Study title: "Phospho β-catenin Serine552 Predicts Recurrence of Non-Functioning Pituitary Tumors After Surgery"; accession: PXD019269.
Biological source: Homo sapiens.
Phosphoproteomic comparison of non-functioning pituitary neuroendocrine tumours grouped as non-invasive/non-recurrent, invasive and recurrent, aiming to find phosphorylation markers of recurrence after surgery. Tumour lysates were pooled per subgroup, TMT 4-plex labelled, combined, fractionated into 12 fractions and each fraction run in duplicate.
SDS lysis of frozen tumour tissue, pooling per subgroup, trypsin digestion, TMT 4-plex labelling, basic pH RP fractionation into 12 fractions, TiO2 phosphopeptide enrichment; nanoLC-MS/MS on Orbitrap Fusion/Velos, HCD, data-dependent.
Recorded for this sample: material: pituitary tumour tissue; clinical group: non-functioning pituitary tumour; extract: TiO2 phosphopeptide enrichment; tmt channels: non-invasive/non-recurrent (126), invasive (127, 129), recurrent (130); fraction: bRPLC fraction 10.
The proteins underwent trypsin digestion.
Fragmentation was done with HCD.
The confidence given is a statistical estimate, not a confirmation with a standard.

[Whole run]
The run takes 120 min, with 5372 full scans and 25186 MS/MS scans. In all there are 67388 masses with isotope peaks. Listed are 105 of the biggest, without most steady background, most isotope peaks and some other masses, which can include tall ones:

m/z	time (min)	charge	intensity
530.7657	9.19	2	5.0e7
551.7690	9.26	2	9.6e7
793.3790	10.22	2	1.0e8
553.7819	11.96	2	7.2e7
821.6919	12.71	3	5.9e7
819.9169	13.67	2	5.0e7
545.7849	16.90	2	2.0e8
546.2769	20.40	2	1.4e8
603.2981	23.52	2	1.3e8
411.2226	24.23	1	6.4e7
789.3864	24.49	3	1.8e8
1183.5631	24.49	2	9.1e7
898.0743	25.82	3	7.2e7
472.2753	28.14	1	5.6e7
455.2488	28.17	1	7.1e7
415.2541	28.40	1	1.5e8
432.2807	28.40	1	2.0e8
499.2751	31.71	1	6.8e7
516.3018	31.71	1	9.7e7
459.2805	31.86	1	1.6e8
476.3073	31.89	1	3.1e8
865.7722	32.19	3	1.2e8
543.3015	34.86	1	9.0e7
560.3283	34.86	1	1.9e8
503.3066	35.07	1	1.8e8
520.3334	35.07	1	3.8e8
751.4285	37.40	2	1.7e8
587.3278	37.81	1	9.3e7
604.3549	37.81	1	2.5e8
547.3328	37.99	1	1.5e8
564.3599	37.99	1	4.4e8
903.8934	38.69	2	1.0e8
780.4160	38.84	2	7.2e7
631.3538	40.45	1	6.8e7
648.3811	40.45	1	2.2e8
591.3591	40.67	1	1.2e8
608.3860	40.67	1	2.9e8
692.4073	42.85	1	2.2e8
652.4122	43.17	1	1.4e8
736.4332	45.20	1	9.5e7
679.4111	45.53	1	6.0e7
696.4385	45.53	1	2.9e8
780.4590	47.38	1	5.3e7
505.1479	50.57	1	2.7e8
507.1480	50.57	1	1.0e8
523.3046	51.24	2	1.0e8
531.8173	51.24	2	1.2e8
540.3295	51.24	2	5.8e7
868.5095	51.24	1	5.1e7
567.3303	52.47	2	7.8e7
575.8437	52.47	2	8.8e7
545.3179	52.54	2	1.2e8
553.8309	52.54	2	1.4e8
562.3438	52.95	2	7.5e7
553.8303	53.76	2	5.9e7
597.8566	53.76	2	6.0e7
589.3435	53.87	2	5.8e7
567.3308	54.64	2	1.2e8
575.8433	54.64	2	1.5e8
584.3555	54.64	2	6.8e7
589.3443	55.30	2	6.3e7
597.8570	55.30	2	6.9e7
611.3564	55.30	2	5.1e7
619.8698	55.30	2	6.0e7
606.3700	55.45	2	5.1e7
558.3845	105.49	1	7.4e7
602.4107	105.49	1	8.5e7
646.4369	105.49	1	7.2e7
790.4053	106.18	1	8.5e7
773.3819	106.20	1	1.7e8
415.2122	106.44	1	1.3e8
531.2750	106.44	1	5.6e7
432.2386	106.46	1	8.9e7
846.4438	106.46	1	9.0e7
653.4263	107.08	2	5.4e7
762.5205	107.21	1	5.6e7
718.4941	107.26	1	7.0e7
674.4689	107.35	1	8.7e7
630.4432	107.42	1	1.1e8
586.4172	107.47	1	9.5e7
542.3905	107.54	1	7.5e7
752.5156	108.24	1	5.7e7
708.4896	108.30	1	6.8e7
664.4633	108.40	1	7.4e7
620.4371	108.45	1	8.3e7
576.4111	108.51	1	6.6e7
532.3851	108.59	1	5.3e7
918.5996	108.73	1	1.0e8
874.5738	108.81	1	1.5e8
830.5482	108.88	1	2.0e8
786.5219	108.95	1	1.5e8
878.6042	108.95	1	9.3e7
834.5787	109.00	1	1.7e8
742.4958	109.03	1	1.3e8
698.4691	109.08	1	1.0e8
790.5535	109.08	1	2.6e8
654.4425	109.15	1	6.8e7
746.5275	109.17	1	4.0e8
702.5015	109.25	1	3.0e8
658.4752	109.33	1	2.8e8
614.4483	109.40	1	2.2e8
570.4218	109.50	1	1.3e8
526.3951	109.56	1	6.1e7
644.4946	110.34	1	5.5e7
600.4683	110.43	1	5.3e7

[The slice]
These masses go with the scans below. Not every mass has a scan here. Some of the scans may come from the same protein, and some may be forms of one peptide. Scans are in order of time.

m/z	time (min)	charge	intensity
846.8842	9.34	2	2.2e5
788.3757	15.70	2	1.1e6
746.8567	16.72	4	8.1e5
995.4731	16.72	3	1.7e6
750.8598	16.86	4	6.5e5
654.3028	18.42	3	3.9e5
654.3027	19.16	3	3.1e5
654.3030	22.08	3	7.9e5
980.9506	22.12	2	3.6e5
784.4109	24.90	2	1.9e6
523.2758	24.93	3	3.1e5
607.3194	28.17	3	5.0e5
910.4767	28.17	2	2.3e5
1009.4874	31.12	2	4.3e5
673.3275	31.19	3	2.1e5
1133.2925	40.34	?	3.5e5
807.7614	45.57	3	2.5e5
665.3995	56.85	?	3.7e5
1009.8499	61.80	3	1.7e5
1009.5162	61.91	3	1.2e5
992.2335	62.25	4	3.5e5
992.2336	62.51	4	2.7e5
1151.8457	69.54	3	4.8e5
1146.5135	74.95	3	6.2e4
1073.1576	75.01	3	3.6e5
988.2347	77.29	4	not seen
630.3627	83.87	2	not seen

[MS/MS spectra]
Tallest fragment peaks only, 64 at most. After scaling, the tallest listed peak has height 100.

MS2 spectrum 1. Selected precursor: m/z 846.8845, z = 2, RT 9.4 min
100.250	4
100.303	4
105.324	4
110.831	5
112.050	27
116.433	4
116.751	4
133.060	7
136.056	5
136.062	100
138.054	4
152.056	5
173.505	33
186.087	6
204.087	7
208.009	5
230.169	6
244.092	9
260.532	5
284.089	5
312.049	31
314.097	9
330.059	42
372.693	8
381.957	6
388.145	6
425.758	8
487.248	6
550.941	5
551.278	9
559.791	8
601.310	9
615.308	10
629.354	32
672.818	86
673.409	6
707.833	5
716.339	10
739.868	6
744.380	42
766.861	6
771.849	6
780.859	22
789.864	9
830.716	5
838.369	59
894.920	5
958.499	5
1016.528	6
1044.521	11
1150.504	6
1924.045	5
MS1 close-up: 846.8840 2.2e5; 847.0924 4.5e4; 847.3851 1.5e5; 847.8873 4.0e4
Likeliest peptide: (+229.16)-RQDDATGAGQDSEN
Confidence: 0.99
Protein: Ankyrin-1 (ANK1, P16157)
Annotated peaks:
100.250	4	?
100.303	4	?
105.324	4	?
110.831	5	?
112.050	27	?
116.433	4	?
116.751	4	?
133.060	7	y1
136.056	5	?
136.062	100	?
138.054	4	?
152.056	5	?
173.505	33	?
186.087	6	int GQ
204.087	7	?
208.009	5	?
230.169	6	intact tag
244.092	9	y2-H2O
260.532	5	?
284.089	5	?
312.049	31	?
314.097	9	?
330.059	42	?
372.693	8	?
381.957	6	?
388.145	6	int GQDS
425.758	8	?
487.248	6	b7 2+
550.941	5	?
551.278	9	b9 2+
559.791	8	?
601.310	9	?
615.308	10	b10 2+
629.354	32	b3
672.818	86	b11 2+
673.409	6	?
707.833	5	b12-NH3 2+
716.339	10	b12 2+
739.868	6	?
744.380	42	b4
766.861	6	?
771.849	6	b13-H2O 2+
780.859	22	b13 2+
789.864	9	?
830.716	5	?
838.369	59	precursor-NH3 2+
894.920	5	?
958.499	5	?
1016.528	6	a8
1044.521	11	b8
1150.504	6	?
1924.045	5	?

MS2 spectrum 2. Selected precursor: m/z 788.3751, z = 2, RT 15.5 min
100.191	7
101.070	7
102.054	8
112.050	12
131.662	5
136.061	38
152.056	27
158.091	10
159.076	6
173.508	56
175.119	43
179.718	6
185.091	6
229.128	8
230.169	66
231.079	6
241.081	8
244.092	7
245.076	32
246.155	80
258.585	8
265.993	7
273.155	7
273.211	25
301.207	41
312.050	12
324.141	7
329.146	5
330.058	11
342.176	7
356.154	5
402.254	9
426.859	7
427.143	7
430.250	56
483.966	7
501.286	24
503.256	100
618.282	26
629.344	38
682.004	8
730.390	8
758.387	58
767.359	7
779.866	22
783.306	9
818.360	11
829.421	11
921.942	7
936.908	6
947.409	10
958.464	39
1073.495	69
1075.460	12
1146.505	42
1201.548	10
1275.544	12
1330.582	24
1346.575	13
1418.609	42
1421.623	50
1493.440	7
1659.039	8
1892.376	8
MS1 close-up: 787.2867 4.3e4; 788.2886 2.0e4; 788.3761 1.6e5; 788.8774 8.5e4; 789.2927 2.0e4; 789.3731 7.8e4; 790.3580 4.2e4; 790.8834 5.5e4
Likeliest peptide: (+229.16)-AEAQEAEDQQ(+0.98)AR
Confidence: 0.95
Protein: ProSAAS (PCSK1N, Q9UHG2)
Annotated peaks:
100.191	7	?
101.070	7	Imm-Q
102.054	8	Imm-E
112.050	12	?
131.662	5	?
136.061	38	?
152.056	27	?
158.091	10	y1-NH3
159.076	6	?
173.508	56	?
175.119	43	y1
179.718	6	?
185.091	6	?
229.128	8	y2-NH3
230.169	66	intact tag
231.079	6	?
241.081	8	?
244.092	7	int DQ
245.076	32	int ED
246.155	80	y2
258.585	8	?
265.993	7	?
273.155	7	?
273.211	25	a1
301.207	41	b1
312.050	12	?
324.141	7	?
329.146	5	int EAQ
330.058	11	?
342.176	7	?
356.154	5	?
402.254	9	a2
426.859	7	?
427.143	7	?
430.250	56	b2
483.966	7	?
501.286	24	b3
503.256	100	y4
618.282	26	y5
629.344	38	b4
682.004	8	?
730.390	8	a5
758.387	58	b5
767.359	7	?
779.866	22	precursor-NH3 2+
783.306	9	?
818.360	11	y7
829.421	11	b6
921.942	7	?
936.908	6	?
947.409	10	y8
958.464	39	b7
1073.495	69	b8
1075.460	12	y9
1146.505	42	y10
1201.548	10	b9
1275.544	12	y11
1330.582	24	b10
1346.575	13	?
1418.609	42	?
1421.623	50	?
1493.440	7	?
1659.039	8	?
1892.376	8	?

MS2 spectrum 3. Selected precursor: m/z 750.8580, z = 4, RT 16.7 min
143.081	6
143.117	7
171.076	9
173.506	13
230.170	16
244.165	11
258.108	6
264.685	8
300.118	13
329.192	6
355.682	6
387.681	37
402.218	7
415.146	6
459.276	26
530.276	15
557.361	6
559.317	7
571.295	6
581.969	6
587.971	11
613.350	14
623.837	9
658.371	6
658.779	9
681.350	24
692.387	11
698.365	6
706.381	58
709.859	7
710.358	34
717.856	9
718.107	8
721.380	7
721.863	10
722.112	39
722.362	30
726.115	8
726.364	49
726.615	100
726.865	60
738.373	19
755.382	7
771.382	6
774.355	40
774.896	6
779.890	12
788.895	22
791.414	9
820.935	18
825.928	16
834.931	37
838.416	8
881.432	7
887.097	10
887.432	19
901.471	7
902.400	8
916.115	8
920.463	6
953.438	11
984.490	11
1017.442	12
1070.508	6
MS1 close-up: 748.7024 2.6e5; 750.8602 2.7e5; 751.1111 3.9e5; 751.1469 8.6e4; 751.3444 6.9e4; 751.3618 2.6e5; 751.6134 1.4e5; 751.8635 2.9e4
Likeliest peptide: none found

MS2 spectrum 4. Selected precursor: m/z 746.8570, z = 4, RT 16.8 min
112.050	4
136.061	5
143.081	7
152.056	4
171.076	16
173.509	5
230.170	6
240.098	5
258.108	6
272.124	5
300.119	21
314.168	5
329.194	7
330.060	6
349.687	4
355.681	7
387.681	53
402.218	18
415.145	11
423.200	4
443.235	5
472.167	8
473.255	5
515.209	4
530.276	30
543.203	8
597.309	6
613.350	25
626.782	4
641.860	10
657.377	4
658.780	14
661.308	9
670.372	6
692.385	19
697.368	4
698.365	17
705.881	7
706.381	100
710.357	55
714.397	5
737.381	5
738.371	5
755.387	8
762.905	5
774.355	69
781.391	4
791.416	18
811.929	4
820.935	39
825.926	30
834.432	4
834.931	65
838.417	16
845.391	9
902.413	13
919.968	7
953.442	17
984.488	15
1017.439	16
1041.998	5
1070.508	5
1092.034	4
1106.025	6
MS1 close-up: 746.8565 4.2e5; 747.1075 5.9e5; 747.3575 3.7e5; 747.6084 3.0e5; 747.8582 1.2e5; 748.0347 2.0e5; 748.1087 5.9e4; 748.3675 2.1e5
Likeliest peptide: (+229.16)-GDAGPAGPK(+229.16)GEPGS(+79.97)PGENGAPGQMGPR isolated at M+1
Confidence: 0.35
Could also be: (+229.16)-GDAGPAGPK(+229.16)GEPGS(+79.97)PGEN(+0.98)GAPGQMGPR, probability 0.20
Protein: Collagen alpha-1(I) chain (COL1A1, P02452), if the peptide is right
Annotated peaks, taking the likeliest candidate:
112.050	4	?
136.061	5	?
143.081	7	?
152.056	4	?
171.076	16	?
173.509	5	?
230.170	6	intact tag
240.098	5	?
258.108	6	?
272.124	5	?
300.119	21	?
314.168	5	?
329.194	7	y3
330.060	6	?
349.687	4	?
355.681	7	?
387.681	53	?
402.218	18	b2
415.145	11	?
423.200	4	?
443.235	5	?
472.167	8	?
473.255	5	b3
515.209	4	?
530.276	30	b4
543.203	8	?
597.309	6	?
613.350	25	?
626.782	4	?
641.860	10	?
657.377	4	?
658.780	14	?
661.308	9	?
670.372	6	a6
692.385	19	?
697.368	4	?
698.365	17	b6
705.881	7	?
706.381	100	?
710.357	55	?
714.397	5	?
737.381	5	b7-H2O
738.371	5	?
755.387	8	b7
762.905	5	?
774.355	69	?
781.391	4	?
791.416	18	?
811.929	4	?
820.935	39	?
825.926	30	?
834.432	4	b8-H2O
834.931	65	?
838.417	16	?
845.391	9	?
902.413	13	?
919.968	7	?
953.442	17	?
984.488	15	?
1017.439	16	?
1041.998	5	?
1070.508	5	?
1092.034	4	?
1106.025	6	?

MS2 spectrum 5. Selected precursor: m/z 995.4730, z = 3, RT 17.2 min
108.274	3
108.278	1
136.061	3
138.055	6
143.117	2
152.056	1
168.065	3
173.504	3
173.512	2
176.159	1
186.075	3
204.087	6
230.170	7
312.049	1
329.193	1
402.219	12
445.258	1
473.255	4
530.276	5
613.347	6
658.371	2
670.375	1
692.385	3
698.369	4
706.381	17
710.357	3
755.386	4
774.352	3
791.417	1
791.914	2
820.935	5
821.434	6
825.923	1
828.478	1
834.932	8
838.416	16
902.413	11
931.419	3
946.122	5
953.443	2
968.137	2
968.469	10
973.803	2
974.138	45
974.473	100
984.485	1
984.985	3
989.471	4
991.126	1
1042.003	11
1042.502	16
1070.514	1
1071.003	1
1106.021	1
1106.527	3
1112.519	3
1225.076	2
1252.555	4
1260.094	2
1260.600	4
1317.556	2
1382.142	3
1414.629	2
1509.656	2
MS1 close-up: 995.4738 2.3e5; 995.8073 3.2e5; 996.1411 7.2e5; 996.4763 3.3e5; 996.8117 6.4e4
Likeliest peptide: (+229.16)-GDAGPAGPK(+229.16)GEPGS(+79.97)PGEN(+0.98)GAPGQMGPR
Confidence: 0.35
Could also be: (+229.16)-GDAGPAGPK(+229.16)GEPGS(+79.97)PGENGAPGQMGPR isolated at M+1, probability 0.20
Protein: Collagen alpha-1(I) chain (COL1A1, P02452), if the peptide is right
Annotated peaks, taking the likeliest candidate:
108.274	3	?
108.278	1	?
136.061	3	?
138.055	6	?
143.117	2	?
152.056	1	?
168.065	3	?
173.504	3	?
173.512	2	?
176.159	1	?
186.075	3	?
204.087	6	?
230.170	7	intact tag
312.049	1	?
329.193	1	y3
402.219	12	b2
445.258	1	a3
473.255	4	b3
530.276	5	b4
613.347	6	?
658.371	2	?
670.375	1	a6
692.385	3	?
698.369	4	b6
706.381	17	?
710.357	3	?
755.386	4	b7
774.352	3	?
791.417	1	?
791.914	2	?
820.935	5	?
821.434	6	?
825.923	1	?
828.478	1	?
834.932	8	?
838.416	16	?
902.413	11	?
931.419	3	?
946.122	5	?
953.443	2	?
968.137	2	?
968.469	10	?
973.803	2	?
974.138	45	?
974.473	100	?
984.485	1	?
984.985	3	?
989.471	4	precursor-H2O 3+
991.126	1	?
1042.003	11	?
1042.502	16	?
1070.514	1	?
1071.003	1	?
1106.021	1	?
1106.527	3	?
1112.519	3	?
1225.076	2	?
1252.555	4	?
1260.094	2	?
1260.600	4	?
1317.556	2	?
1382.142	3	?
1414.629	2	?
1509.656	2	?

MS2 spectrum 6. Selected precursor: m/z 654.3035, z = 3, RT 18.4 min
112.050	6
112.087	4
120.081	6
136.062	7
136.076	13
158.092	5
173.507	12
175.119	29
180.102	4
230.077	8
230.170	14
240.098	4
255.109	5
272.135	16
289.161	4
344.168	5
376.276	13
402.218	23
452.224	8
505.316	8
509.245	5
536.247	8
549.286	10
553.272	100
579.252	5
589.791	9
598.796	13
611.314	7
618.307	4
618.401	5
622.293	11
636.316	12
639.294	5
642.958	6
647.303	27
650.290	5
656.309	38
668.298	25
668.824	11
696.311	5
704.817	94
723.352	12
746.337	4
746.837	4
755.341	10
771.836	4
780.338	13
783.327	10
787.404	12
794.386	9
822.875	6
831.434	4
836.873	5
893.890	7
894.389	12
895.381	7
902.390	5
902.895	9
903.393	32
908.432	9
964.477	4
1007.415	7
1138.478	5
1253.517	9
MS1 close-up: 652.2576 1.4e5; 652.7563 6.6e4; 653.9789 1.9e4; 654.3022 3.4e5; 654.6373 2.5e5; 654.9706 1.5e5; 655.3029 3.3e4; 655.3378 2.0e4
Likeliest peptide: (+229.16)-GDFSSANNRDN(+0.98)TYNR
Confidence: 0.99
Protein: Fibrinogen alpha chain (FGA, P02671)
Annotated peaks:
112.050	6	?
112.087	4	Imm-R-NH3
120.081	6	Imm-F
136.062	7	?
136.076	13	Imm-Y
158.092	5	y1-NH3
173.507	12	?
175.119	29	y1
180.102	4	?
230.077	8	?
230.170	14	intact tag
240.098	4	?
255.109	5	?
272.135	16	y2-NH3
289.161	4	y2
344.168	5	?
376.276	13	?
402.218	23	b2
452.224	8	y3
505.316	8	?
509.245	5	?
536.247	8	y4-NH3
549.286	10	b3
553.272	100	y4
579.252	5	?
589.791	9	b9 2+
598.796	13	?
611.314	7	?
618.307	4	b4-H2O
618.401	5	?
622.293	11	?
636.316	12	b4
639.294	5	?
642.958	6	?
647.303	27	b10 2+
650.290	5	y5-H2O
656.309	38	?
668.298	25	y5
668.824	11	?
696.311	5	?
704.817	94	b11 2+
723.352	12	b5
746.337	4	b12-H2O 2+
746.837	4	b12-H2O 2+ isotope
755.341	10	b12 2+
771.836	4	y13-NH3 2+
780.338	13	y13 2+
783.327	10	y6
787.404	12	?
794.386	9	b6
822.875	6	?
831.434	4	?
836.873	5	b13 2+
893.890	7	b14 2+
894.389	12	b14 2+ isotope
895.381	7	?
902.390	5	?
902.895	9	?
903.393	32	?
908.432	9	b7
964.477	4	?
1007.415	7	?
1138.478	5	?
1253.517	9	?

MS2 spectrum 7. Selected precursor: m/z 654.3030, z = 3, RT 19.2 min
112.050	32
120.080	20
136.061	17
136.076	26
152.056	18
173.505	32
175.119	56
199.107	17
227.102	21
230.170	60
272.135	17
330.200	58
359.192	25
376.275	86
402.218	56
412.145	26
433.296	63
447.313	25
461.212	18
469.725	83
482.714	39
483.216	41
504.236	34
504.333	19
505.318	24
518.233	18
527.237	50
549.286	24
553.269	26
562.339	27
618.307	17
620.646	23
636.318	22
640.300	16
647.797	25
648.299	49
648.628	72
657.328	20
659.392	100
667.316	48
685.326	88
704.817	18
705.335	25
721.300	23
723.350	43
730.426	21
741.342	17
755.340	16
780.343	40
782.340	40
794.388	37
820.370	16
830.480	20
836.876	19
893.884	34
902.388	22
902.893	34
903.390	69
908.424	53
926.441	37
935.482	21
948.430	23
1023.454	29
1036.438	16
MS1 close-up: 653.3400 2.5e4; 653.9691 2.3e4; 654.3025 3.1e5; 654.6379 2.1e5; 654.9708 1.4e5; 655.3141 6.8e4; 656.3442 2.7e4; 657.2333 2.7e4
Same precursor as scan 6. A modification may sit on another residue here, which would move the fragments between the two sites. Shared peaks include scan 6's b6, b7, b11 2+, b12 2+, b13 2+, y1, y4 and y13 2+.
Likeliest peptide: (+229.16)-GDFSSANN(+0.98)RDNTYNR
Confidence: 0.99
Protein: Fibrinogen alpha chain (FGA, P02671)
Annotated peaks:
112.050	32	?
120.080	20	Imm-F
136.061	17	?
136.076	26	Imm-Y
152.056	18	?
173.505	32	?
175.119	56	y1
199.107	17	?
227.102	21	?
230.170	60	intact tag
272.135	17	y2-NH3
330.200	58	?
359.192	25	?
376.275	86	?
402.218	56	b2
412.145	26	?
433.296	63	?
447.313	25	?
461.212	18	y7-NH3 2+
469.725	83	y7 2+
482.714	39	?
483.216	41	?
504.236	34	?
504.333	19	?
505.318	24	?
518.233	18	y8-H2O 2+
527.237	50	y8 2+
549.286	24	b3
553.269	26	y4
562.339	27	?
618.307	17	b4-H2O
620.646	23	?
636.318	22	b4
640.300	16	?
647.797	25	b10 2+
648.299	49	precursor-H2O 3+
648.628	72	precursor-NH3 3+
657.328	20	?
659.392	100	?
667.316	48	y5
685.326	88	?
704.817	18	b11 2+
705.335	25	b5-H2O
721.300	23	?
723.350	43	b5
730.426	21	?
741.342	17	?
755.340	16	b12 2+
780.343	40	y13 2+
782.340	40	y6
794.388	37	b6
820.370	16	?
830.480	20	?
836.876	19	b13 2+
893.884	34	?
902.388	22	?
902.893	34	?
903.390	69	?
908.424	53	b7
926.441	37	?
935.482	21	?
948.430	23	?
1023.454	29	b8
1036.438	16	y8-NH3

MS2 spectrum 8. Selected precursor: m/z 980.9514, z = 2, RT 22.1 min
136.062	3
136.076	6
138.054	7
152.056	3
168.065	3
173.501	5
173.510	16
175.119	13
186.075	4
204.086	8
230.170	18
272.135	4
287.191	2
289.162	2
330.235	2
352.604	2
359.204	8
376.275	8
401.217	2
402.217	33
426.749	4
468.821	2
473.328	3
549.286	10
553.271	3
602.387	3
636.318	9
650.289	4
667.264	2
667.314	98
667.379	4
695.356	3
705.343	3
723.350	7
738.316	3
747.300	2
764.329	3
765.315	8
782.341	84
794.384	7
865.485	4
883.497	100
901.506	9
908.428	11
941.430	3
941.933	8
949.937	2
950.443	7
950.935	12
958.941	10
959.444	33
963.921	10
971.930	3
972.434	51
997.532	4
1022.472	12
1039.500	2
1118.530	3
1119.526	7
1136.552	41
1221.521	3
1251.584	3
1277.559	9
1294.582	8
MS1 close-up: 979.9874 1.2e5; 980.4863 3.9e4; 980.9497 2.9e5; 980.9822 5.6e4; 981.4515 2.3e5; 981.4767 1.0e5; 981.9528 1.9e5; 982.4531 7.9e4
The same neutral mass as scan 6, at another charge, but 4 min later. A modification may sit on another residue here, which would move the fragments between the two sites. Shared peaks include that scan's b3, b4, b5, b6, b7, y1, y2 and y4.
Likeliest peptide: (+229.16)-GDFSSANN(+0.98)RDNTYNR
Confidence: 0.90
Protein: Fibrinogen alpha chain (FGA, P02671)
Annotated peaks:
136.062	3	?
136.076	6	Imm-Y
138.054	7	?
152.056	3	?
168.065	3	?
173.501	5	?
173.510	16	?
175.119	13	y1
186.075	4	?
204.086	8	?
230.170	18	intact tag
272.135	4	y2-NH3
287.191	2	b1
289.162	2	y2
330.235	2	?
352.604	2	?
359.204	8	?
376.275	8	?
401.217	2	?
402.217	33	b2
426.749	4	?
468.821	2	?
473.328	3	?
549.286	10	b3
553.271	3	y4
602.387	3	?
636.318	9	b4
650.289	4	y5-NH3
667.264	2	?
667.314	98	y5
667.379	4	?
695.356	3	a5
705.343	3	b5-H2O
723.350	7	b5
738.316	3	?
747.300	2	?
764.329	3	y6-H2O
765.315	8	y6-NH3
782.341	84	y6
794.384	7	b6
865.485	4	?
883.497	100	?
901.506	9	?
908.428	11	b7
941.430	3	?
941.933	8	?
949.937	2	?
950.443	7	?
950.935	12	?
958.941	10	?
959.444	33	?
963.921	10	?
971.930	3	?
972.434	51	precursor-NH3 2+
997.532	4	?
1022.472	12	?
1039.500	2	?
1118.530	3	?
1119.526	7	?
1136.552	41	?
1221.521	3	y10-NH3
1251.584	3	?
1277.559	9	b10-NH3
1294.582	8	b10

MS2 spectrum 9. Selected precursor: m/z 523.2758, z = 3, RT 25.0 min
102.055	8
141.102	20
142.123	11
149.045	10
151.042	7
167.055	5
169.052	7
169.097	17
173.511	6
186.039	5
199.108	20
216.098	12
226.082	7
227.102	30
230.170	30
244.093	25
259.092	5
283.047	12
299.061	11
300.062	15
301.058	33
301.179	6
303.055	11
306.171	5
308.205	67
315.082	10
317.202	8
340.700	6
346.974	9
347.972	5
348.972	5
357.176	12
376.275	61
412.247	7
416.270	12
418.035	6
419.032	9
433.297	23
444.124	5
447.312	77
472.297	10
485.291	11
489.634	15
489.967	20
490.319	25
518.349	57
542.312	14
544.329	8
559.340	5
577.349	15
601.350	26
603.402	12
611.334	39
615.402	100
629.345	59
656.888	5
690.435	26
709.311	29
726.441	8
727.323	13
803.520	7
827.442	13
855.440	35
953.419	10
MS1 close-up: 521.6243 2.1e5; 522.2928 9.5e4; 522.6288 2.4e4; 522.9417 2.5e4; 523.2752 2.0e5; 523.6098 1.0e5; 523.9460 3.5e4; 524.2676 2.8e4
Likeliest peptide: (+229.16)-SVS(+79.97)GSPEPAAK(+229.16)
Confidence: 0.90
Could also be: (+229.16)-SVSGS(+79.97)PEPAAK(+229.16), probability 0.05
Protein: Serine/arginine repetitive matrix protein 1 (SRRM1, Q8IYB3)
Annotated peaks, taking the likeliest candidate:
102.055	8	Imm-E
141.102	20	int PA-CO
142.123	11	?
149.045	10	?
151.042	7	?
167.055	5	?
169.052	7	?
169.097	17	int PA
173.511	6	?
186.039	5	?
199.108	20	int PE-CO
216.098	12	?
226.082	7	?
227.102	30	int PE
230.170	30	intact tag
244.093	25	?
259.092	5	?
283.047	12	?
299.061	11	?
300.062	15	?
301.058	33	?
301.179	6	?
303.055	11	?
306.171	5	?
308.205	67	y4 2+
315.082	10	?
317.202	8	b1
340.700	6	?
346.974	9	?
347.972	5	?
348.972	5	?
357.176	12	?
376.275	61	y1
412.247	7	y6-H2O 2+
416.270	12	b2
418.035	6	?
419.032	9	?
433.297	23	?
444.124	5	?
447.312	77	y2
472.297	10	?
485.291	11	b3-H3PO4
489.634	15	?
489.967	20	?
490.319	25	?
518.349	57	y3
542.312	14	b4-H3PO4
544.329	8	?
559.340	5	?
577.349	15	?
601.350	26	?
603.402	12	?
611.334	39	?
615.402	100	y4
629.345	59	b5-H3PO4
656.888	5	?
690.435	26	?
709.311	29	b5-H2O
726.441	8	y5-H2O
727.323	13	b5
803.520	7	?
827.442	13	?
855.440	35	b7-H3PO4
953.419	10	b7

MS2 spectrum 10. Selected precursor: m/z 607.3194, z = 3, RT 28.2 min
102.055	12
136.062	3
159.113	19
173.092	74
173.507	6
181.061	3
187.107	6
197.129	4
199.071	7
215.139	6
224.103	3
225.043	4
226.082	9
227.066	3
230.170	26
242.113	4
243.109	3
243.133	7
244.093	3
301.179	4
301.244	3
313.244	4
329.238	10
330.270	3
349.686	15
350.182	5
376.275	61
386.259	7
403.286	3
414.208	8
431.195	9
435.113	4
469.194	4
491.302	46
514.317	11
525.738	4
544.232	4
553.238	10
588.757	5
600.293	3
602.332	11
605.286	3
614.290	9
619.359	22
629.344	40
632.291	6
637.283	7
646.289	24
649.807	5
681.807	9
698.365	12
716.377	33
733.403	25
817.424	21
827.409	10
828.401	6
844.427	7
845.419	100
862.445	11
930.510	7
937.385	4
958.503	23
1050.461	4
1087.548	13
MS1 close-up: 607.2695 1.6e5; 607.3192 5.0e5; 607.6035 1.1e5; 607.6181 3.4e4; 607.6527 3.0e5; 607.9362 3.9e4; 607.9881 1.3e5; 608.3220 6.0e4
Likeliest peptide: (+229.16)-VGQDSELENQDK(+229.16)
Confidence: 0.99
Protein: Cytoplasmic dynein 1 intermediate chain 1 (DYNC1I1, O14576)
Annotated peaks:
102.055	12	Imm-E
136.062	3	?
159.113	19	?
173.092	74	?
173.507	6	?
181.061	3	?
187.107	6	?
197.129	4	?
199.071	7	?
215.139	6	int EL-CO
224.103	3	?
225.043	4	?
226.082	9	?
227.066	3	?
230.170	26	intact tag
242.113	4	?
243.109	3	int NQ
243.133	7	int EL
244.093	3	int QD
301.179	4	y3-H2O 2+
301.244	3	a1
313.244	4	?
329.238	10	b1
330.270	3	?
349.686	15	?
350.182	5	?
376.275	61	y1
386.259	7	b2
403.286	3	?
414.208	8	?
431.195	9	?
435.113	4	?
469.194	4	?
491.302	46	y2
514.317	11	b3
525.738	4	?
544.232	4	?
553.238	10	?
588.757	5	?
600.293	3	?
602.332	11	y3-NH3
605.286	3	?
614.290	9	?
619.359	22	y3
629.344	40	b4
632.291	6	?
637.283	7	?
646.289	24	?
649.807	5	?
681.807	9	?
698.365	12	b5-H2O
716.377	33	b5
733.403	25	y4
817.424	21	a6
827.409	10	b6-H2O
828.401	6	?
844.427	7	?
845.419	100	b6
862.445	11	y5
930.510	7	a7
937.385	4	?
958.503	23	b7
1050.461	4	?
1087.548	13	b8

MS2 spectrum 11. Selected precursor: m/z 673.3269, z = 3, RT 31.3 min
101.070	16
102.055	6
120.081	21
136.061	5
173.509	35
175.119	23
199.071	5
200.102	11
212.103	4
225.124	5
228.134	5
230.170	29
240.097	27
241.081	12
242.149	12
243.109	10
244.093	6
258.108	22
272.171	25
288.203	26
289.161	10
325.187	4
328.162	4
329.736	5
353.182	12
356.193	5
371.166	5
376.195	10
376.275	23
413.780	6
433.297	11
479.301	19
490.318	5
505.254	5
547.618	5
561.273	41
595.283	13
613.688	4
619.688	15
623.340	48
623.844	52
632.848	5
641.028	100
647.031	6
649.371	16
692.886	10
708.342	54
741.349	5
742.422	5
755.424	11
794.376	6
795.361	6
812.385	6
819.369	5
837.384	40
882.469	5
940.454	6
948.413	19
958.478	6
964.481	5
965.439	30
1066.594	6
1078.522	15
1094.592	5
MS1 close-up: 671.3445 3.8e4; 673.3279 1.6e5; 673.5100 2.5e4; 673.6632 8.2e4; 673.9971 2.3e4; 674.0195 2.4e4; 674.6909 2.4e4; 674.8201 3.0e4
Likeliest peptide: EQINQQAQLQEFGQSNR
Confidence: 0.99
Protein: Ubiquitin carboxyl-terminal hydrolase 34 (USP34, Q70CQ2)
Annotated peaks:
101.070	16	Imm-Q
102.055	6	a1
120.081	21	Imm-F
136.061	5	?
173.509	35	?
175.119	23	y1
199.071	5	?
200.102	11	?
212.103	4	?
225.124	5	?
228.134	5	?
230.170	29	?
240.097	27	b2-H2O
241.081	12	b2-NH3
242.149	12	?
243.109	10	?
244.093	6	?
258.108	22	b2
272.171	25	?
288.203	26	?
289.161	10	y2
325.187	4	?
328.162	4	int QQA
329.736	5	?
353.182	12	b3-H2O
356.193	5	int QIN
371.166	5	int NQQ
376.195	10	y3
376.275	23	?
413.780	6	?
433.297	11	?
479.301	19	?
490.318	5	?
505.254	5	?
547.618	5	?
561.273	41	y5
595.283	13	b5-H2O
613.688	4	?
619.688	15	?
623.340	48	?
623.844	52	?
632.848	5	?
641.028	100	?
647.031	6	?
649.371	16	?
692.886	10	?
708.342	54	y6
741.349	5	b6
742.422	5	?
755.424	11	?
794.376	6	b7-H2O
795.361	6	b7-NH3
812.385	6	b7
819.369	5	y7-H2O
837.384	40	y7
882.469	5	?
940.454	6	b8
948.413	19	y8-NH3
958.478	6	?
964.481	5	?
965.439	30	y8
1066.594	6	?
1078.522	15	y9
1094.592	5	?

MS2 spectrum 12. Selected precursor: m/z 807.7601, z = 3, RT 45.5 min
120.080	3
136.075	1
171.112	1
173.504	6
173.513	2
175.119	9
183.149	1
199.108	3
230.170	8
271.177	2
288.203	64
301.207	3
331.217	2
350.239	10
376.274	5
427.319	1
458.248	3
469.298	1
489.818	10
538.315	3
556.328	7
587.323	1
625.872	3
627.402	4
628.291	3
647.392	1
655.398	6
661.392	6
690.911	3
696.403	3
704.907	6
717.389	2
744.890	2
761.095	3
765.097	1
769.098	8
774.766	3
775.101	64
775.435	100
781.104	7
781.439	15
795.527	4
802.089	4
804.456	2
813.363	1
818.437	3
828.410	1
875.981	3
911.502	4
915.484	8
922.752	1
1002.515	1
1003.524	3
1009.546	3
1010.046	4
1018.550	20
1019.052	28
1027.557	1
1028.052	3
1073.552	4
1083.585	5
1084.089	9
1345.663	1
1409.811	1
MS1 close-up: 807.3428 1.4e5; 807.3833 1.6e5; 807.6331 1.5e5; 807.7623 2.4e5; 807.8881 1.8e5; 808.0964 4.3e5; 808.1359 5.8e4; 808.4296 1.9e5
Likeliest peptide: (+229.16)-TVIRLPS(+79.97)GSGAASPTGSAVDIR
Confidence: 0.98
Protein: Neuroblast differentiation-associated protein AHNAK (AHNAK, Q09666)
Annotated peaks:
120.080	3	?
136.075	1	?
171.112	1	int AV
173.504	6	?
173.513	2	?
175.119	9	y1
183.149	1	?
199.108	3	int PT
230.170	8	intact tag
271.177	2	y2-NH3
288.203	64	y2
301.207	3	?
331.217	2	b1
350.239	10	b4 2+
376.274	5	?
427.319	1	?
458.248	3	y9 2+
469.298	1	?
489.818	10	b7-H3PO4 2+
538.315	3	?
556.328	7	?
587.323	1	?
625.872	3	b11-H3PO4 2+
627.402	4	?
628.291	3	?
647.392	1	?
655.398	6	?
661.392	6	b12-H3PO4 2+
690.911	3	?
696.403	3	?
704.907	6	b13-H3PO4 2+
717.389	2	y7
744.890	2	b13-H2O 2+
761.095	3	?
765.097	1	?
769.098	8	?
774.766	3	?
775.101	64	precursor-H3PO4 3+
775.435	100	precursor-H3PO4 3+ isotope
781.104	7	?
781.439	15	?
795.527	4	b5-NH3
802.089	4	precursor-NH3 3+
804.456	2	?
813.363	1	?
818.437	3	y8
828.410	1	?
875.981	3	b17-H3PO4 2+
911.502	4	b18-H3PO4 2+
915.484	8	y9
922.752	1	?
1002.515	1	y10
1003.524	3	?
1009.546	3	?
1010.046	4	?
1018.550	20	b20-H3PO4 2+
1019.052	28	b20-H3PO4 2+ isotope
1027.557	1	?
1028.052	3	?
1073.552	4	y11
1083.585	5	?
1084.089	9	?
1345.663	1	y15
1409.811	1	?

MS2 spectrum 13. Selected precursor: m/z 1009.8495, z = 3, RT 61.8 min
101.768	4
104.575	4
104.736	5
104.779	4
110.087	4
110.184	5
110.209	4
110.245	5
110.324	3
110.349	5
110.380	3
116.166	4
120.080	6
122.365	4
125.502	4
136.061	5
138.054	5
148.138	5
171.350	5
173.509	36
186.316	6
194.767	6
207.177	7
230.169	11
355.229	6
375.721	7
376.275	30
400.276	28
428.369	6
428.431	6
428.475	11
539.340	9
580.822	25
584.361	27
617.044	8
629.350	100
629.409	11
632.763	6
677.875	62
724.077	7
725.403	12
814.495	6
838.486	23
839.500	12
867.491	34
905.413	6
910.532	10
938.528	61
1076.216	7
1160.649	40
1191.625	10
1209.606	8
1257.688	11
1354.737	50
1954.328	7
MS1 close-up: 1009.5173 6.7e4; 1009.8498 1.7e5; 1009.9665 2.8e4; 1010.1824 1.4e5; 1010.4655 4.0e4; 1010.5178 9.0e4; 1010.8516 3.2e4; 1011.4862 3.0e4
Likeliest peptide: (+229.16)-VAPSPWAPSS(+79.97)PTGQPPPGAQSSVVIFR isolated at M+1
Confidence: 0.60
Could also be: (+229.16)-VAPSPWAPS(+79.97)SPTGQPPPGAQSSVVIFR isolated at M+1, probability 0.20
Protein: PH and SEC7 domain-containing protein 1 (PSD, A5PKW4)
Annotated peaks, taking the likeliest candidate:
101.768	4	?
104.575	4	?
104.736	5	?
104.779	4	?
110.087	4	?
110.184	5	?
110.209	4	?
110.245	5	?
110.324	3	?
110.349	5	?
110.380	3	?
116.166	4	?
120.080	6	Imm-F
122.365	4	?
125.502	4	?
136.061	5	?
138.054	5	?
148.138	5	?
171.350	5	?
173.509	36	?
186.316	6	?
194.767	6	?
207.177	7	?
230.169	11	intact tag
355.229	6	?
375.721	7	?
376.275	30	?
400.276	28	b2
428.369	6	?
428.431	6	?
428.475	11	?
539.340	9	?
580.822	25	y11 2+
584.361	27	b4
617.044	8	?
629.350	100	y12 2+
629.409	11	?
632.763	6	?
677.875	62	y13 2+
724.077	7	?
725.403	12	?
814.495	6	?
838.486	23	?
839.500	12	a6
867.491	34	b6
905.413	6	?
910.532	10	a7
938.528	61	b7
1076.216	7	?
1160.649	40	y11
1191.625	10	b10-H3PO4
1209.606	8	?
1257.688	11	y12
1354.737	50	y13
1954.328	7	?

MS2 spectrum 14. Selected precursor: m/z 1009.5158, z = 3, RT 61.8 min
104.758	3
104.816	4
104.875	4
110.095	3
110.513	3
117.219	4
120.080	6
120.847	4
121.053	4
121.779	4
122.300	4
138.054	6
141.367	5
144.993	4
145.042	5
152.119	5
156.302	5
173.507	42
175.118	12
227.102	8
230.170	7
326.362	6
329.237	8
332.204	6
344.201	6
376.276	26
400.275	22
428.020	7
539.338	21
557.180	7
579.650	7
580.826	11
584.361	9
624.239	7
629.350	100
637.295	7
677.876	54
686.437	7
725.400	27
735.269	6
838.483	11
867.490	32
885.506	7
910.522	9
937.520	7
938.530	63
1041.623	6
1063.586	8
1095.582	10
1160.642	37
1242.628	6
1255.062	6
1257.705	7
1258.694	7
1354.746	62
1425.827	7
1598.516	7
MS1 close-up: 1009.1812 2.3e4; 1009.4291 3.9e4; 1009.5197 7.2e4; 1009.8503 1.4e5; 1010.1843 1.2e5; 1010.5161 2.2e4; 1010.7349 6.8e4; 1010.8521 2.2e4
Likeliest peptide: (+229.16)-VAPSPWAPSS(+79.97)PTGQPPPGAQSSVVIFR
Confidence: 0.65
Could also be: (+229.16)-VAPSPWAPS(+79.97)SPTGQPPPGAQSSVVIFR, probability 0.20; (+229.16)-VAPSPWAPSSPT(+79.97)GQPPPGAQSSVVIFR, probability 0.05
Protein: PH and SEC7 domain-containing protein 1 (PSD, A5PKW4)
Annotated peaks, taking the likeliest candidate:
104.758	3	?
104.816	4	?
104.875	4	?
110.095	3	?
110.513	3	?
117.219	4	?
120.080	6	Imm-F
120.847	4	?
121.053	4	?
121.779	4	?
122.300	4	?
138.054	6	?
141.367	5	?
144.993	4	?
145.042	5	?
152.119	5	?
156.302	5	?
173.507	42	?
175.118	12	y1
227.102	8	?
230.170	7	intact tag
326.362	6	?
329.237	8	b1
332.204	6	?
344.201	6	?
376.276	26	?
400.275	22	b2
428.020	7	?
539.338	21	?
557.180	7	?
579.650	7	?
580.826	11	y11 2+
584.361	9	b4
624.239	7	?
629.350	100	y12 2+
637.295	7	?
677.876	54	y13 2+
686.437	7	?
725.400	27	?
735.269	6	?
838.483	11	?
867.490	32	b6
885.506	7	?
910.522	9	?
937.520	7	?
938.530	63	b7
1041.623	6	?
1063.586	8	y10
1095.582	10	?
1160.642	37	y11
1242.628	6	?
1255.062	6	?
1257.705	7	y12
1258.694	7	?
1354.746	62	y13
1425.827	7	?
1598.516	7	?

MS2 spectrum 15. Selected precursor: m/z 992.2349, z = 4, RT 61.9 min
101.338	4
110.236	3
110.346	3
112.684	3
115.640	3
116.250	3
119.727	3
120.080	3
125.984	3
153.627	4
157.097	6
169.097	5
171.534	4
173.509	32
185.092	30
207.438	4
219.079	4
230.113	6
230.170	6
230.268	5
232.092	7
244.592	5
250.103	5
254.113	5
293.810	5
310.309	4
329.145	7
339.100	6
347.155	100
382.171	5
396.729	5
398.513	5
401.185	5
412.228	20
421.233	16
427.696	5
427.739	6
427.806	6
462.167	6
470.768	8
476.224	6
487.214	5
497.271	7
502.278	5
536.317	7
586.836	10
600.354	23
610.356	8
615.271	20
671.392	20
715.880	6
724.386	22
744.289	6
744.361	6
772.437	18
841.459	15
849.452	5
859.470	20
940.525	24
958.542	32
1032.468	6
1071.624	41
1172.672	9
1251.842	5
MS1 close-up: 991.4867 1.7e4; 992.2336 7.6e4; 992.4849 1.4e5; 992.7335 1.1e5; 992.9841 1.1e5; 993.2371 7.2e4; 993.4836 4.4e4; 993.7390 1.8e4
Likeliest peptide: (+229.16)-AEAVATSVLTQM(+15.99)ADQSTEPALSQIVM(+15.99)APSSQSQPSGS
Confidence: 0.90
Protein: Cyclic AMP-dependent transcription factor ATF-2 (ATF2, P15336)
Annotated peaks:
101.338	4	?
110.236	3	?
110.346	3	?
112.684	3	?
115.640	3	?
116.250	3	?
119.727	3	?
120.080	3	?
125.984	3	?
153.627	4	?
157.097	6	int PS-CO
169.097	5	int PA
171.534	4	?
173.509	32	?
185.092	30	int PS
207.438	4	?
219.079	4	int M(+15.99)A
230.113	6	int TQ
230.170	6	intact tag
230.268	5	?
232.092	7	y3-H2O
244.592	5	?
250.103	5	y3
254.113	5	?
293.810	5	?
310.309	4	?
329.145	7	y4-H2O
339.100	6	?
347.155	100	y4
382.171	5	?
396.729	5	?
398.513	5	?
401.185	5	?
412.228	20	?
421.233	16	?
427.696	5	?
427.739	6	?
427.806	6	?
462.167	6	int QM(+15.99)AD
470.768	8	?
476.224	6	?
487.214	5	int PSSQS
497.271	7	int PALSQ
502.278	5	?
536.317	7	?
586.836	10	?
600.354	23	b4
610.356	8	int PALSQI
615.271	20	int PSSQSQ
671.392	20	b5
715.880	6	?
724.386	22	?
744.289	6	?
744.361	6	?
772.437	18	b6
841.459	15	b7-H2O
849.452	5	?
859.470	20	b7
940.525	24	b8-H2O
958.542	32	b8
1032.468	6	?
1071.624	41	b9
1172.672	9	b10
1251.842	5	?

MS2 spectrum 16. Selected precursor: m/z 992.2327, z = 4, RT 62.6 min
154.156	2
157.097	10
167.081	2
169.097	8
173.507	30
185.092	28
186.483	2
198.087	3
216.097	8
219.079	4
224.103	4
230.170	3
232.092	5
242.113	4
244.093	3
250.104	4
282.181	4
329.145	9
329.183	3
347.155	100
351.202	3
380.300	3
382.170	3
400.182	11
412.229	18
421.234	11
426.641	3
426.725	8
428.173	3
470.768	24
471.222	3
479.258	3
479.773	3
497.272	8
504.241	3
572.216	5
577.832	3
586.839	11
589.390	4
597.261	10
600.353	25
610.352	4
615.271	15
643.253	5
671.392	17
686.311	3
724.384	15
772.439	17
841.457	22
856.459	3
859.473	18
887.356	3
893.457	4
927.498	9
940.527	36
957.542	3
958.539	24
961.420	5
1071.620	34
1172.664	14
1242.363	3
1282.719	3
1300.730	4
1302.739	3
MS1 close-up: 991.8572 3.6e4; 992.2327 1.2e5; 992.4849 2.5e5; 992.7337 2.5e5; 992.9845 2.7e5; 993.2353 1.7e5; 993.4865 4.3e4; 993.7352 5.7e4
Same precursor as scan 15. The peaks in common include that scan's b5, b6, b7, b8, b9, b10, y3 and y4.
Likeliest peptide: (+229.16)-AEAVATSVLTQM(+15.99)ADQSTEPALSQIVM(+15.99)APSSQSQPSGS
Confidence: 0.90
Protein: Cyclic AMP-dependent transcription factor ATF-2 (ATF2, P15336)
Annotated peaks:
154.156	2	?
157.097	10	int PS-CO
167.081	2	int PS-H2O
169.097	8	int PA
173.507	30	?
185.092	28	int PS
186.483	2	?
198.087	3	int QS-H2O
216.097	8	int QS
219.079	4	int M(+15.99)A
224.103	4	int PSG-H2O
230.170	3	intact tag
232.092	5	y3-H2O
242.113	4	int PSG
244.093	3	int DQ
250.104	4	y3
282.181	4	int PAL
329.145	9	y4-H2O
329.183	3	int LSQ
347.155	100	y4
351.202	3	?
380.300	3	?
382.170	3	?
400.182	11	int PSSQ
412.229	18	?
421.234	11	?
426.641	3	?
426.725	8	?
428.173	3	?
470.768	24	?
471.222	3	?
479.258	3	?
479.773	3	?
497.272	8	int PALSQ
504.241	3	?
572.216	5	?
577.832	3	?
586.839	11	?
589.390	4	?
597.261	10	?
600.353	25	b4
610.352	4	int PALSQI
615.271	15	int PSSQSQ
643.253	5	?
671.392	17	b5
686.311	3	?
724.384	15	?
772.439	17	b6
841.457	22	b7-H2O
856.459	3	?
859.473	18	b7
887.356	3	?
893.457	4	?
927.498	9	?
940.527	36	b8-H2O
957.542	3	?
958.539	24	b8
961.420	5	y10
1071.620	34	b9
1172.664	14	b10
1242.363	3	?
1282.719	3	b11-H2O
1300.730	4	b11
1302.739	3	?

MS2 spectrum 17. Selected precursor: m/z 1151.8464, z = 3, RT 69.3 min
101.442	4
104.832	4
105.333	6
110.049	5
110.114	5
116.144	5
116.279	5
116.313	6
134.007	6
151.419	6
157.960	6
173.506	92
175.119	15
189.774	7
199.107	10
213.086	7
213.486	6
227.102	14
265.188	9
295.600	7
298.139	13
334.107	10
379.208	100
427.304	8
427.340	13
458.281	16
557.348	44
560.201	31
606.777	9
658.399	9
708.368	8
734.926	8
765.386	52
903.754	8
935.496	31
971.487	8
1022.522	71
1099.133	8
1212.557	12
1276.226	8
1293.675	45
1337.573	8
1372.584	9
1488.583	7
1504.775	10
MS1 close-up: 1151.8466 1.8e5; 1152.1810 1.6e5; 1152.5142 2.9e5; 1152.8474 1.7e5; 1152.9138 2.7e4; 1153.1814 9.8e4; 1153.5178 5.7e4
Likeliest peptide: (+229.16)-EVVTS(+79.97)EDGSDC(+57.02)PEAM(+15.99)DLGTLSGIGTLDGFR
Confidence: 0.80
Could also be: (+229.16)-EVVTSEDGS(+79.97)DC(+57.02)PEAM(+15.99)DLGTLSGIGTLDGFR, probability 0.05
Protein: Fibrinogen alpha chain (FGA, P02671)
Annotated peaks, taking the likeliest candidate:
101.442	4	?
104.832	4	?
105.333	6	?
110.049	5	?
110.114	5	?
116.144	5	?
116.279	5	?
116.313	6	?
134.007	6	?
151.419	6	?
157.960	6	?
173.506	92	?
175.119	15	y1
189.774	7	?
199.107	10	int PE-CO
213.086	7	?
213.486	6	?
227.102	14	int PE
265.188	9	?
295.600	7	?
298.139	13	int PEA
334.107	10	int AM(+15.99)D
379.208	100	y3
427.304	8	?
427.340	13	?
458.281	16	b2
557.348	44	b3
560.201	31	int PEAM(+15.99)D
606.777	9	?
658.399	9	b4
708.368	8	y6
734.926	8	?
765.386	52	y7
903.754	8	?
935.496	31	y9
971.487	8	b7-H3PO4
1022.522	71	y10
1099.133	8	?
1212.557	12	?
1276.226	8	?
1293.675	45	y13
1337.573	8	?
1372.584	9	?
1488.583	7	b11
1504.775	10	y15-NH3

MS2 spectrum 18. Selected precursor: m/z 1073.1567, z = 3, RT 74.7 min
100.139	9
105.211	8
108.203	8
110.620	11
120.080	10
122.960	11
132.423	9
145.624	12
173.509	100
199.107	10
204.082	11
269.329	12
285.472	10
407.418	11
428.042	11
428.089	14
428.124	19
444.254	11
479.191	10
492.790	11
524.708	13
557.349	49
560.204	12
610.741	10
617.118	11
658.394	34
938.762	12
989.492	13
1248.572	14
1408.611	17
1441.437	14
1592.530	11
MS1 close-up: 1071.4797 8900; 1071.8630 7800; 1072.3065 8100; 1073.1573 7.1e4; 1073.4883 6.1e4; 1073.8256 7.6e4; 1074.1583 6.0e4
Likeliest peptide: (+229.16)-EVVTSEDGSDC(+57.02)PEAM(+15.99)DLGTLSGIGTLDGF
Confidence: 0.50
Could also be: (+229.16)-EVVTSEDGSDC(+57.02)P(+15.99)EAMDLGTLSGIGTLDGF, probability 0.10
Protein: Fibrinogen alpha chain (FGA, P02671), if the peptide is right
Annotated peaks, taking the likeliest candidate:
100.139	9	?
105.211	8	?
108.203	8	?
110.620	11	?
120.080	10	Imm-F
122.960	11	?
132.423	9	?
145.624	12	?
173.509	100	?
199.107	10	?
204.082	11	?
269.329	12	?
285.472	10	?
407.418	11	?
428.042	11	?
428.089	14	?
428.124	19	?
444.254	11	?
479.191	10	?
492.790	11	?
524.708	13	?
557.349	49	b3
560.204	12	?
610.741	10	?
617.118	11	?
658.394	34	b4
938.762	12	?
989.492	13	b7
1248.572	14	b10
1408.611	17	b11
1441.437	14	?
1592.530	11	?

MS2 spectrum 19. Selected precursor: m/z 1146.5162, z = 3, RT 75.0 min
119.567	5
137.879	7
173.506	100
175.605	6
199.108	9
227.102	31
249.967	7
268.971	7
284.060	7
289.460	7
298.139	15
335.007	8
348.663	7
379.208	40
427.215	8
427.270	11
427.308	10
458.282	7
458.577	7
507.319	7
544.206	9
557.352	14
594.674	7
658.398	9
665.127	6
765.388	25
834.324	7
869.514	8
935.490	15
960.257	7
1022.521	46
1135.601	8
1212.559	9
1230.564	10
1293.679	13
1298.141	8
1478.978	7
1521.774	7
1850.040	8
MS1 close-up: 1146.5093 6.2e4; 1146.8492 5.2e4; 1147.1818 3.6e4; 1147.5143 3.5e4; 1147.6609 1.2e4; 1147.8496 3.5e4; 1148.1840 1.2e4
Likeliest peptide: (+229.16)-EVVTS(+79.97)EDGSDC(+57.02)PEAMDLGTLSGIGTLDGFR
Confidence: 0.70
Could also be: (+229.16)-EVVTSEDGS(+79.97)DC(+57.02)PEAMDLGTLSGIGTLDGFR, probability 0.20
Protein: Fibrinogen alpha chain (FGA, P02671)
Annotated peaks, taking the likeliest candidate:
119.567	5	?
137.879	7	?
173.506	100	?
175.605	6	?
199.108	9	?
227.102	31	?
249.967	7	?
268.971	7	?
284.060	7	?
289.460	7	?
298.139	15	int PEA
335.007	8	?
348.663	7	?
379.208	40	y3
427.215	8	?
427.270	11	?
427.308	10	?
458.282	7	b2
458.577	7	?
507.319	7	?
544.206	9	int PEAMD
557.352	14	b3
594.674	7	?
658.398	9	b4
665.127	6	?
765.388	25	y7
834.324	7	?
869.514	8	?
935.490	15	y9
960.257	7	?
1022.521	46	y10
1135.601	8	y11
1212.559	9	?
1230.564	10	b10-H3PO4
1293.679	13	y13
1298.141	8	?
1478.978	7	?
1521.774	7	y15
1850.040	8	?

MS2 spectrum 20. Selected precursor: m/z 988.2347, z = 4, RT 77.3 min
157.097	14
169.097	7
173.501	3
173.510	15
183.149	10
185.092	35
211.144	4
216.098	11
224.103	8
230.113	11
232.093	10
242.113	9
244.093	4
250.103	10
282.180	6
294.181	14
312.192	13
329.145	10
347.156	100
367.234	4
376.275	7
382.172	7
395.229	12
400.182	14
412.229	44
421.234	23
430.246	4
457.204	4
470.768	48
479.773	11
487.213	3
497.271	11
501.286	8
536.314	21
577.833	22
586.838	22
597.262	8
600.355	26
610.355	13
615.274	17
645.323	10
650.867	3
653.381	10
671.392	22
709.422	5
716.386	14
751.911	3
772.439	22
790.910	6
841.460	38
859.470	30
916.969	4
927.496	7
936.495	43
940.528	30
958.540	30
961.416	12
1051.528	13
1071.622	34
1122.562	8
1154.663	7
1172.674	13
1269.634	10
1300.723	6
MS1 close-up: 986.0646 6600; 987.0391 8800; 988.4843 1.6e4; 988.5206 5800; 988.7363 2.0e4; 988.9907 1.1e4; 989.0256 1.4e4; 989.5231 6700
Compared with scan 16, this peptide measures about 15.99 Da lighter. The peaks in common include scan 16's b7, b8, b9, b10, b11, y3, y4 and y10.
Likeliest peptide: (+229.16)-AEAVATSVLTQMADQSTEPALSQIVM(+15.99)APSSQSQPSGS
Confidence: 0.85
Protein: Cyclic AMP-dependent transcription factor ATF-2 (ATF2, P15336)
Annotated peaks:
157.097	14	int PS-CO
169.097	7	int PA
173.501	3	?
173.510	15	?
183.149	10	?
185.092	35	int PS
211.144	4	?
216.098	11	int QS
224.103	8	int PSG-H2O
230.113	11	int TQ
232.093	10	y3-H2O
242.113	9	int PSG
244.093	4	int DQ
250.103	10	y3
282.180	6	int PAL
294.181	14	?
312.192	13	?
329.145	10	y4-H2O
347.156	100	y4
367.234	4	?
376.275	7	?
382.172	7	?
395.229	12	?
400.182	14	int PSSQ
412.229	44	?
421.234	23	?
430.246	4	b2
457.204	4	y5-H2O
470.768	48	?
479.773	11	?
487.213	3	int PSSQS
497.271	11	int PALSQ
501.286	8	b3
536.314	21	?
577.833	22	?
586.838	22	?
597.262	8	?
600.355	26	b4
610.355	13	int PALSQI
615.274	17	int PSSQSQ
645.323	10	?
650.867	3	?
653.381	10	b5-H2O
671.392	22	b5
709.422	5	?
716.386	14	?
751.911	3	?
772.439	22	b6
790.910	6	?
841.460	38	b7-H2O
859.470	30	b7
916.969	4	?
927.496	7	?
936.495	43	?
940.528	30	b8-H2O
958.540	30	b8
961.416	12	y10
1051.528	13	?
1071.622	34	b9
1122.562	8	?
1154.663	7	b10-H2O
1172.674	13	b10
1269.634	10	?
1300.723	6	b11

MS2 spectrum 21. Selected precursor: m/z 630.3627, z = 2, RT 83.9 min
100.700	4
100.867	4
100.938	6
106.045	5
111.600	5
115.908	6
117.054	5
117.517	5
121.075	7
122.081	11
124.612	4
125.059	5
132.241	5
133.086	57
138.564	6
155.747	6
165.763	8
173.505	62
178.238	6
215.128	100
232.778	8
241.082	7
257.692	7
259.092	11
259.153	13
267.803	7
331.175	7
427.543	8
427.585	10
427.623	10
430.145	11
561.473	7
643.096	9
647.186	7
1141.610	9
Likeliest peptide: not identified

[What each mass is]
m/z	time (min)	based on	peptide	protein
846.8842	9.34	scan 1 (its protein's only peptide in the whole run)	(+229.16)-RQDDATGAGQDSEN	ANK1 (rests on one peptide)
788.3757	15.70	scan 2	(+229.16)-AEAQEAEDQQ(+0.98)AR	PCSK1N
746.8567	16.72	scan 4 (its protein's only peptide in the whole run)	(+229.16)-GDAGPAGPK(+229.16)GEPGS(+79.97)PGENGAPGQMGPR isolated at M+1 (only a guess)	COL1A1, if the peptide is right (rests on one peptide)
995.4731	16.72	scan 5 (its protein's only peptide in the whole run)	(+229.16)-GDAGPAGPK(+229.16)GEPGS(+79.97)PGEN(+0.98)GAPGQMGPR (only a guess)	COL1A1, if the peptide is right (rests on one peptide)
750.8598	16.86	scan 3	unknown	-
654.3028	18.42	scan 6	(+229.16)-GDFSSANNRDN(+0.98)TYNR	FGA
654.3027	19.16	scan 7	(+229.16)-GDFSSANN(+0.98)RDNTYNR	FGA
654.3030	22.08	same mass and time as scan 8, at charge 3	(+229.16)-GDFSSANN(+0.98)RDNTYNR	FGA
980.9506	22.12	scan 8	(+229.16)-GDFSSANN(+0.98)RDNTYNR	FGA
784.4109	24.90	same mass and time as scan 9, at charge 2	(+229.16)-SVS(+79.97)GSPEPAAK(+229.16) (site uncertain)	SRRM1
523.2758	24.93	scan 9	(+229.16)-SVS(+79.97)GSPEPAAK(+229.16) (site uncertain)	SRRM1
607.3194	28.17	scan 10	(+229.16)-VGQDSELENQDK(+229.16)	DYNC1I1
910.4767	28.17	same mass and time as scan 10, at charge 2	(+229.16)-VGQDSELENQDK(+229.16)	DYNC1I1
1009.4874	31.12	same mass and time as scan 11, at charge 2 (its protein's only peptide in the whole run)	EQINQQAQLQEFGQSNR	USP34 (rests on one peptide)
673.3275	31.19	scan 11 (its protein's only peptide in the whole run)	EQINQQAQLQEFGQSNR	USP34 (rests on one peptide)
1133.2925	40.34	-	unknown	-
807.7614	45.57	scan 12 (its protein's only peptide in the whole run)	(+229.16)-TVIRLPS(+79.97)GSGAASPTGSAVDIR	AHNAK (rests on one peptide)
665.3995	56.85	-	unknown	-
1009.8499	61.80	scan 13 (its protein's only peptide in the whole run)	(+229.16)-VAPSPWAPSS(+79.97)PTGQPPPGAQSSVVIFR isolated at M+1 (site uncertain)	PSD (rests on one peptide)
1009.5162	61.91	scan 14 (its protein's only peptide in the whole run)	(+229.16)-VAPSPWAPSS(+79.97)PTGQPPPGAQSSVVIFR (site uncertain)	PSD (rests on one peptide)
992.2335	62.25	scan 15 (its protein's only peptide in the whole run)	(+229.16)-AEAVATSVLTQM(+15.99)ADQSTEPALSQIVM(+15.99)APSSQSQPSGS	ATF2 (rests on one peptide)
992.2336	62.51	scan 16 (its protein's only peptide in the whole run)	(+229.16)-AEAVATSVLTQM(+15.99)ADQSTEPALSQIVM(+15.99)APSSQSQPSGS	ATF2 (rests on one peptide)
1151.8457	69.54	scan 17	(+229.16)-EVVTS(+79.97)EDGSDC(+57.02)PEAM(+15.99)DLGTLSGIGTLDGFR (site uncertain)	FGA
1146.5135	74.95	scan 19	(+229.16)-EVVTS(+79.97)EDGSDC(+57.02)PEAMDLGTLSGIGTLDGFR (site uncertain)	FGA
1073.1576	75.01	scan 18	(+229.16)-EVVTSEDGSDC(+57.02)PEAM(+15.99)DLGTLSGIGTLDGF (only a guess)	FGA, if the peptide is right
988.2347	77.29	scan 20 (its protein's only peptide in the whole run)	(+229.16)-AEAVATSVLTQMADQSTEPALSQIVM(+15.99)APSSQSQPSGS	ATF2 (rests on one peptide)
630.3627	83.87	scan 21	unknown	-

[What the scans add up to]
- Scans 6, 7, 8, 17 and 19: 2 peptides of Fibrinogen alpha chain (FGA, P02671). These scans cover residues 115-129 and 481-510 of its 866 residues. Scan 18 may belong here too.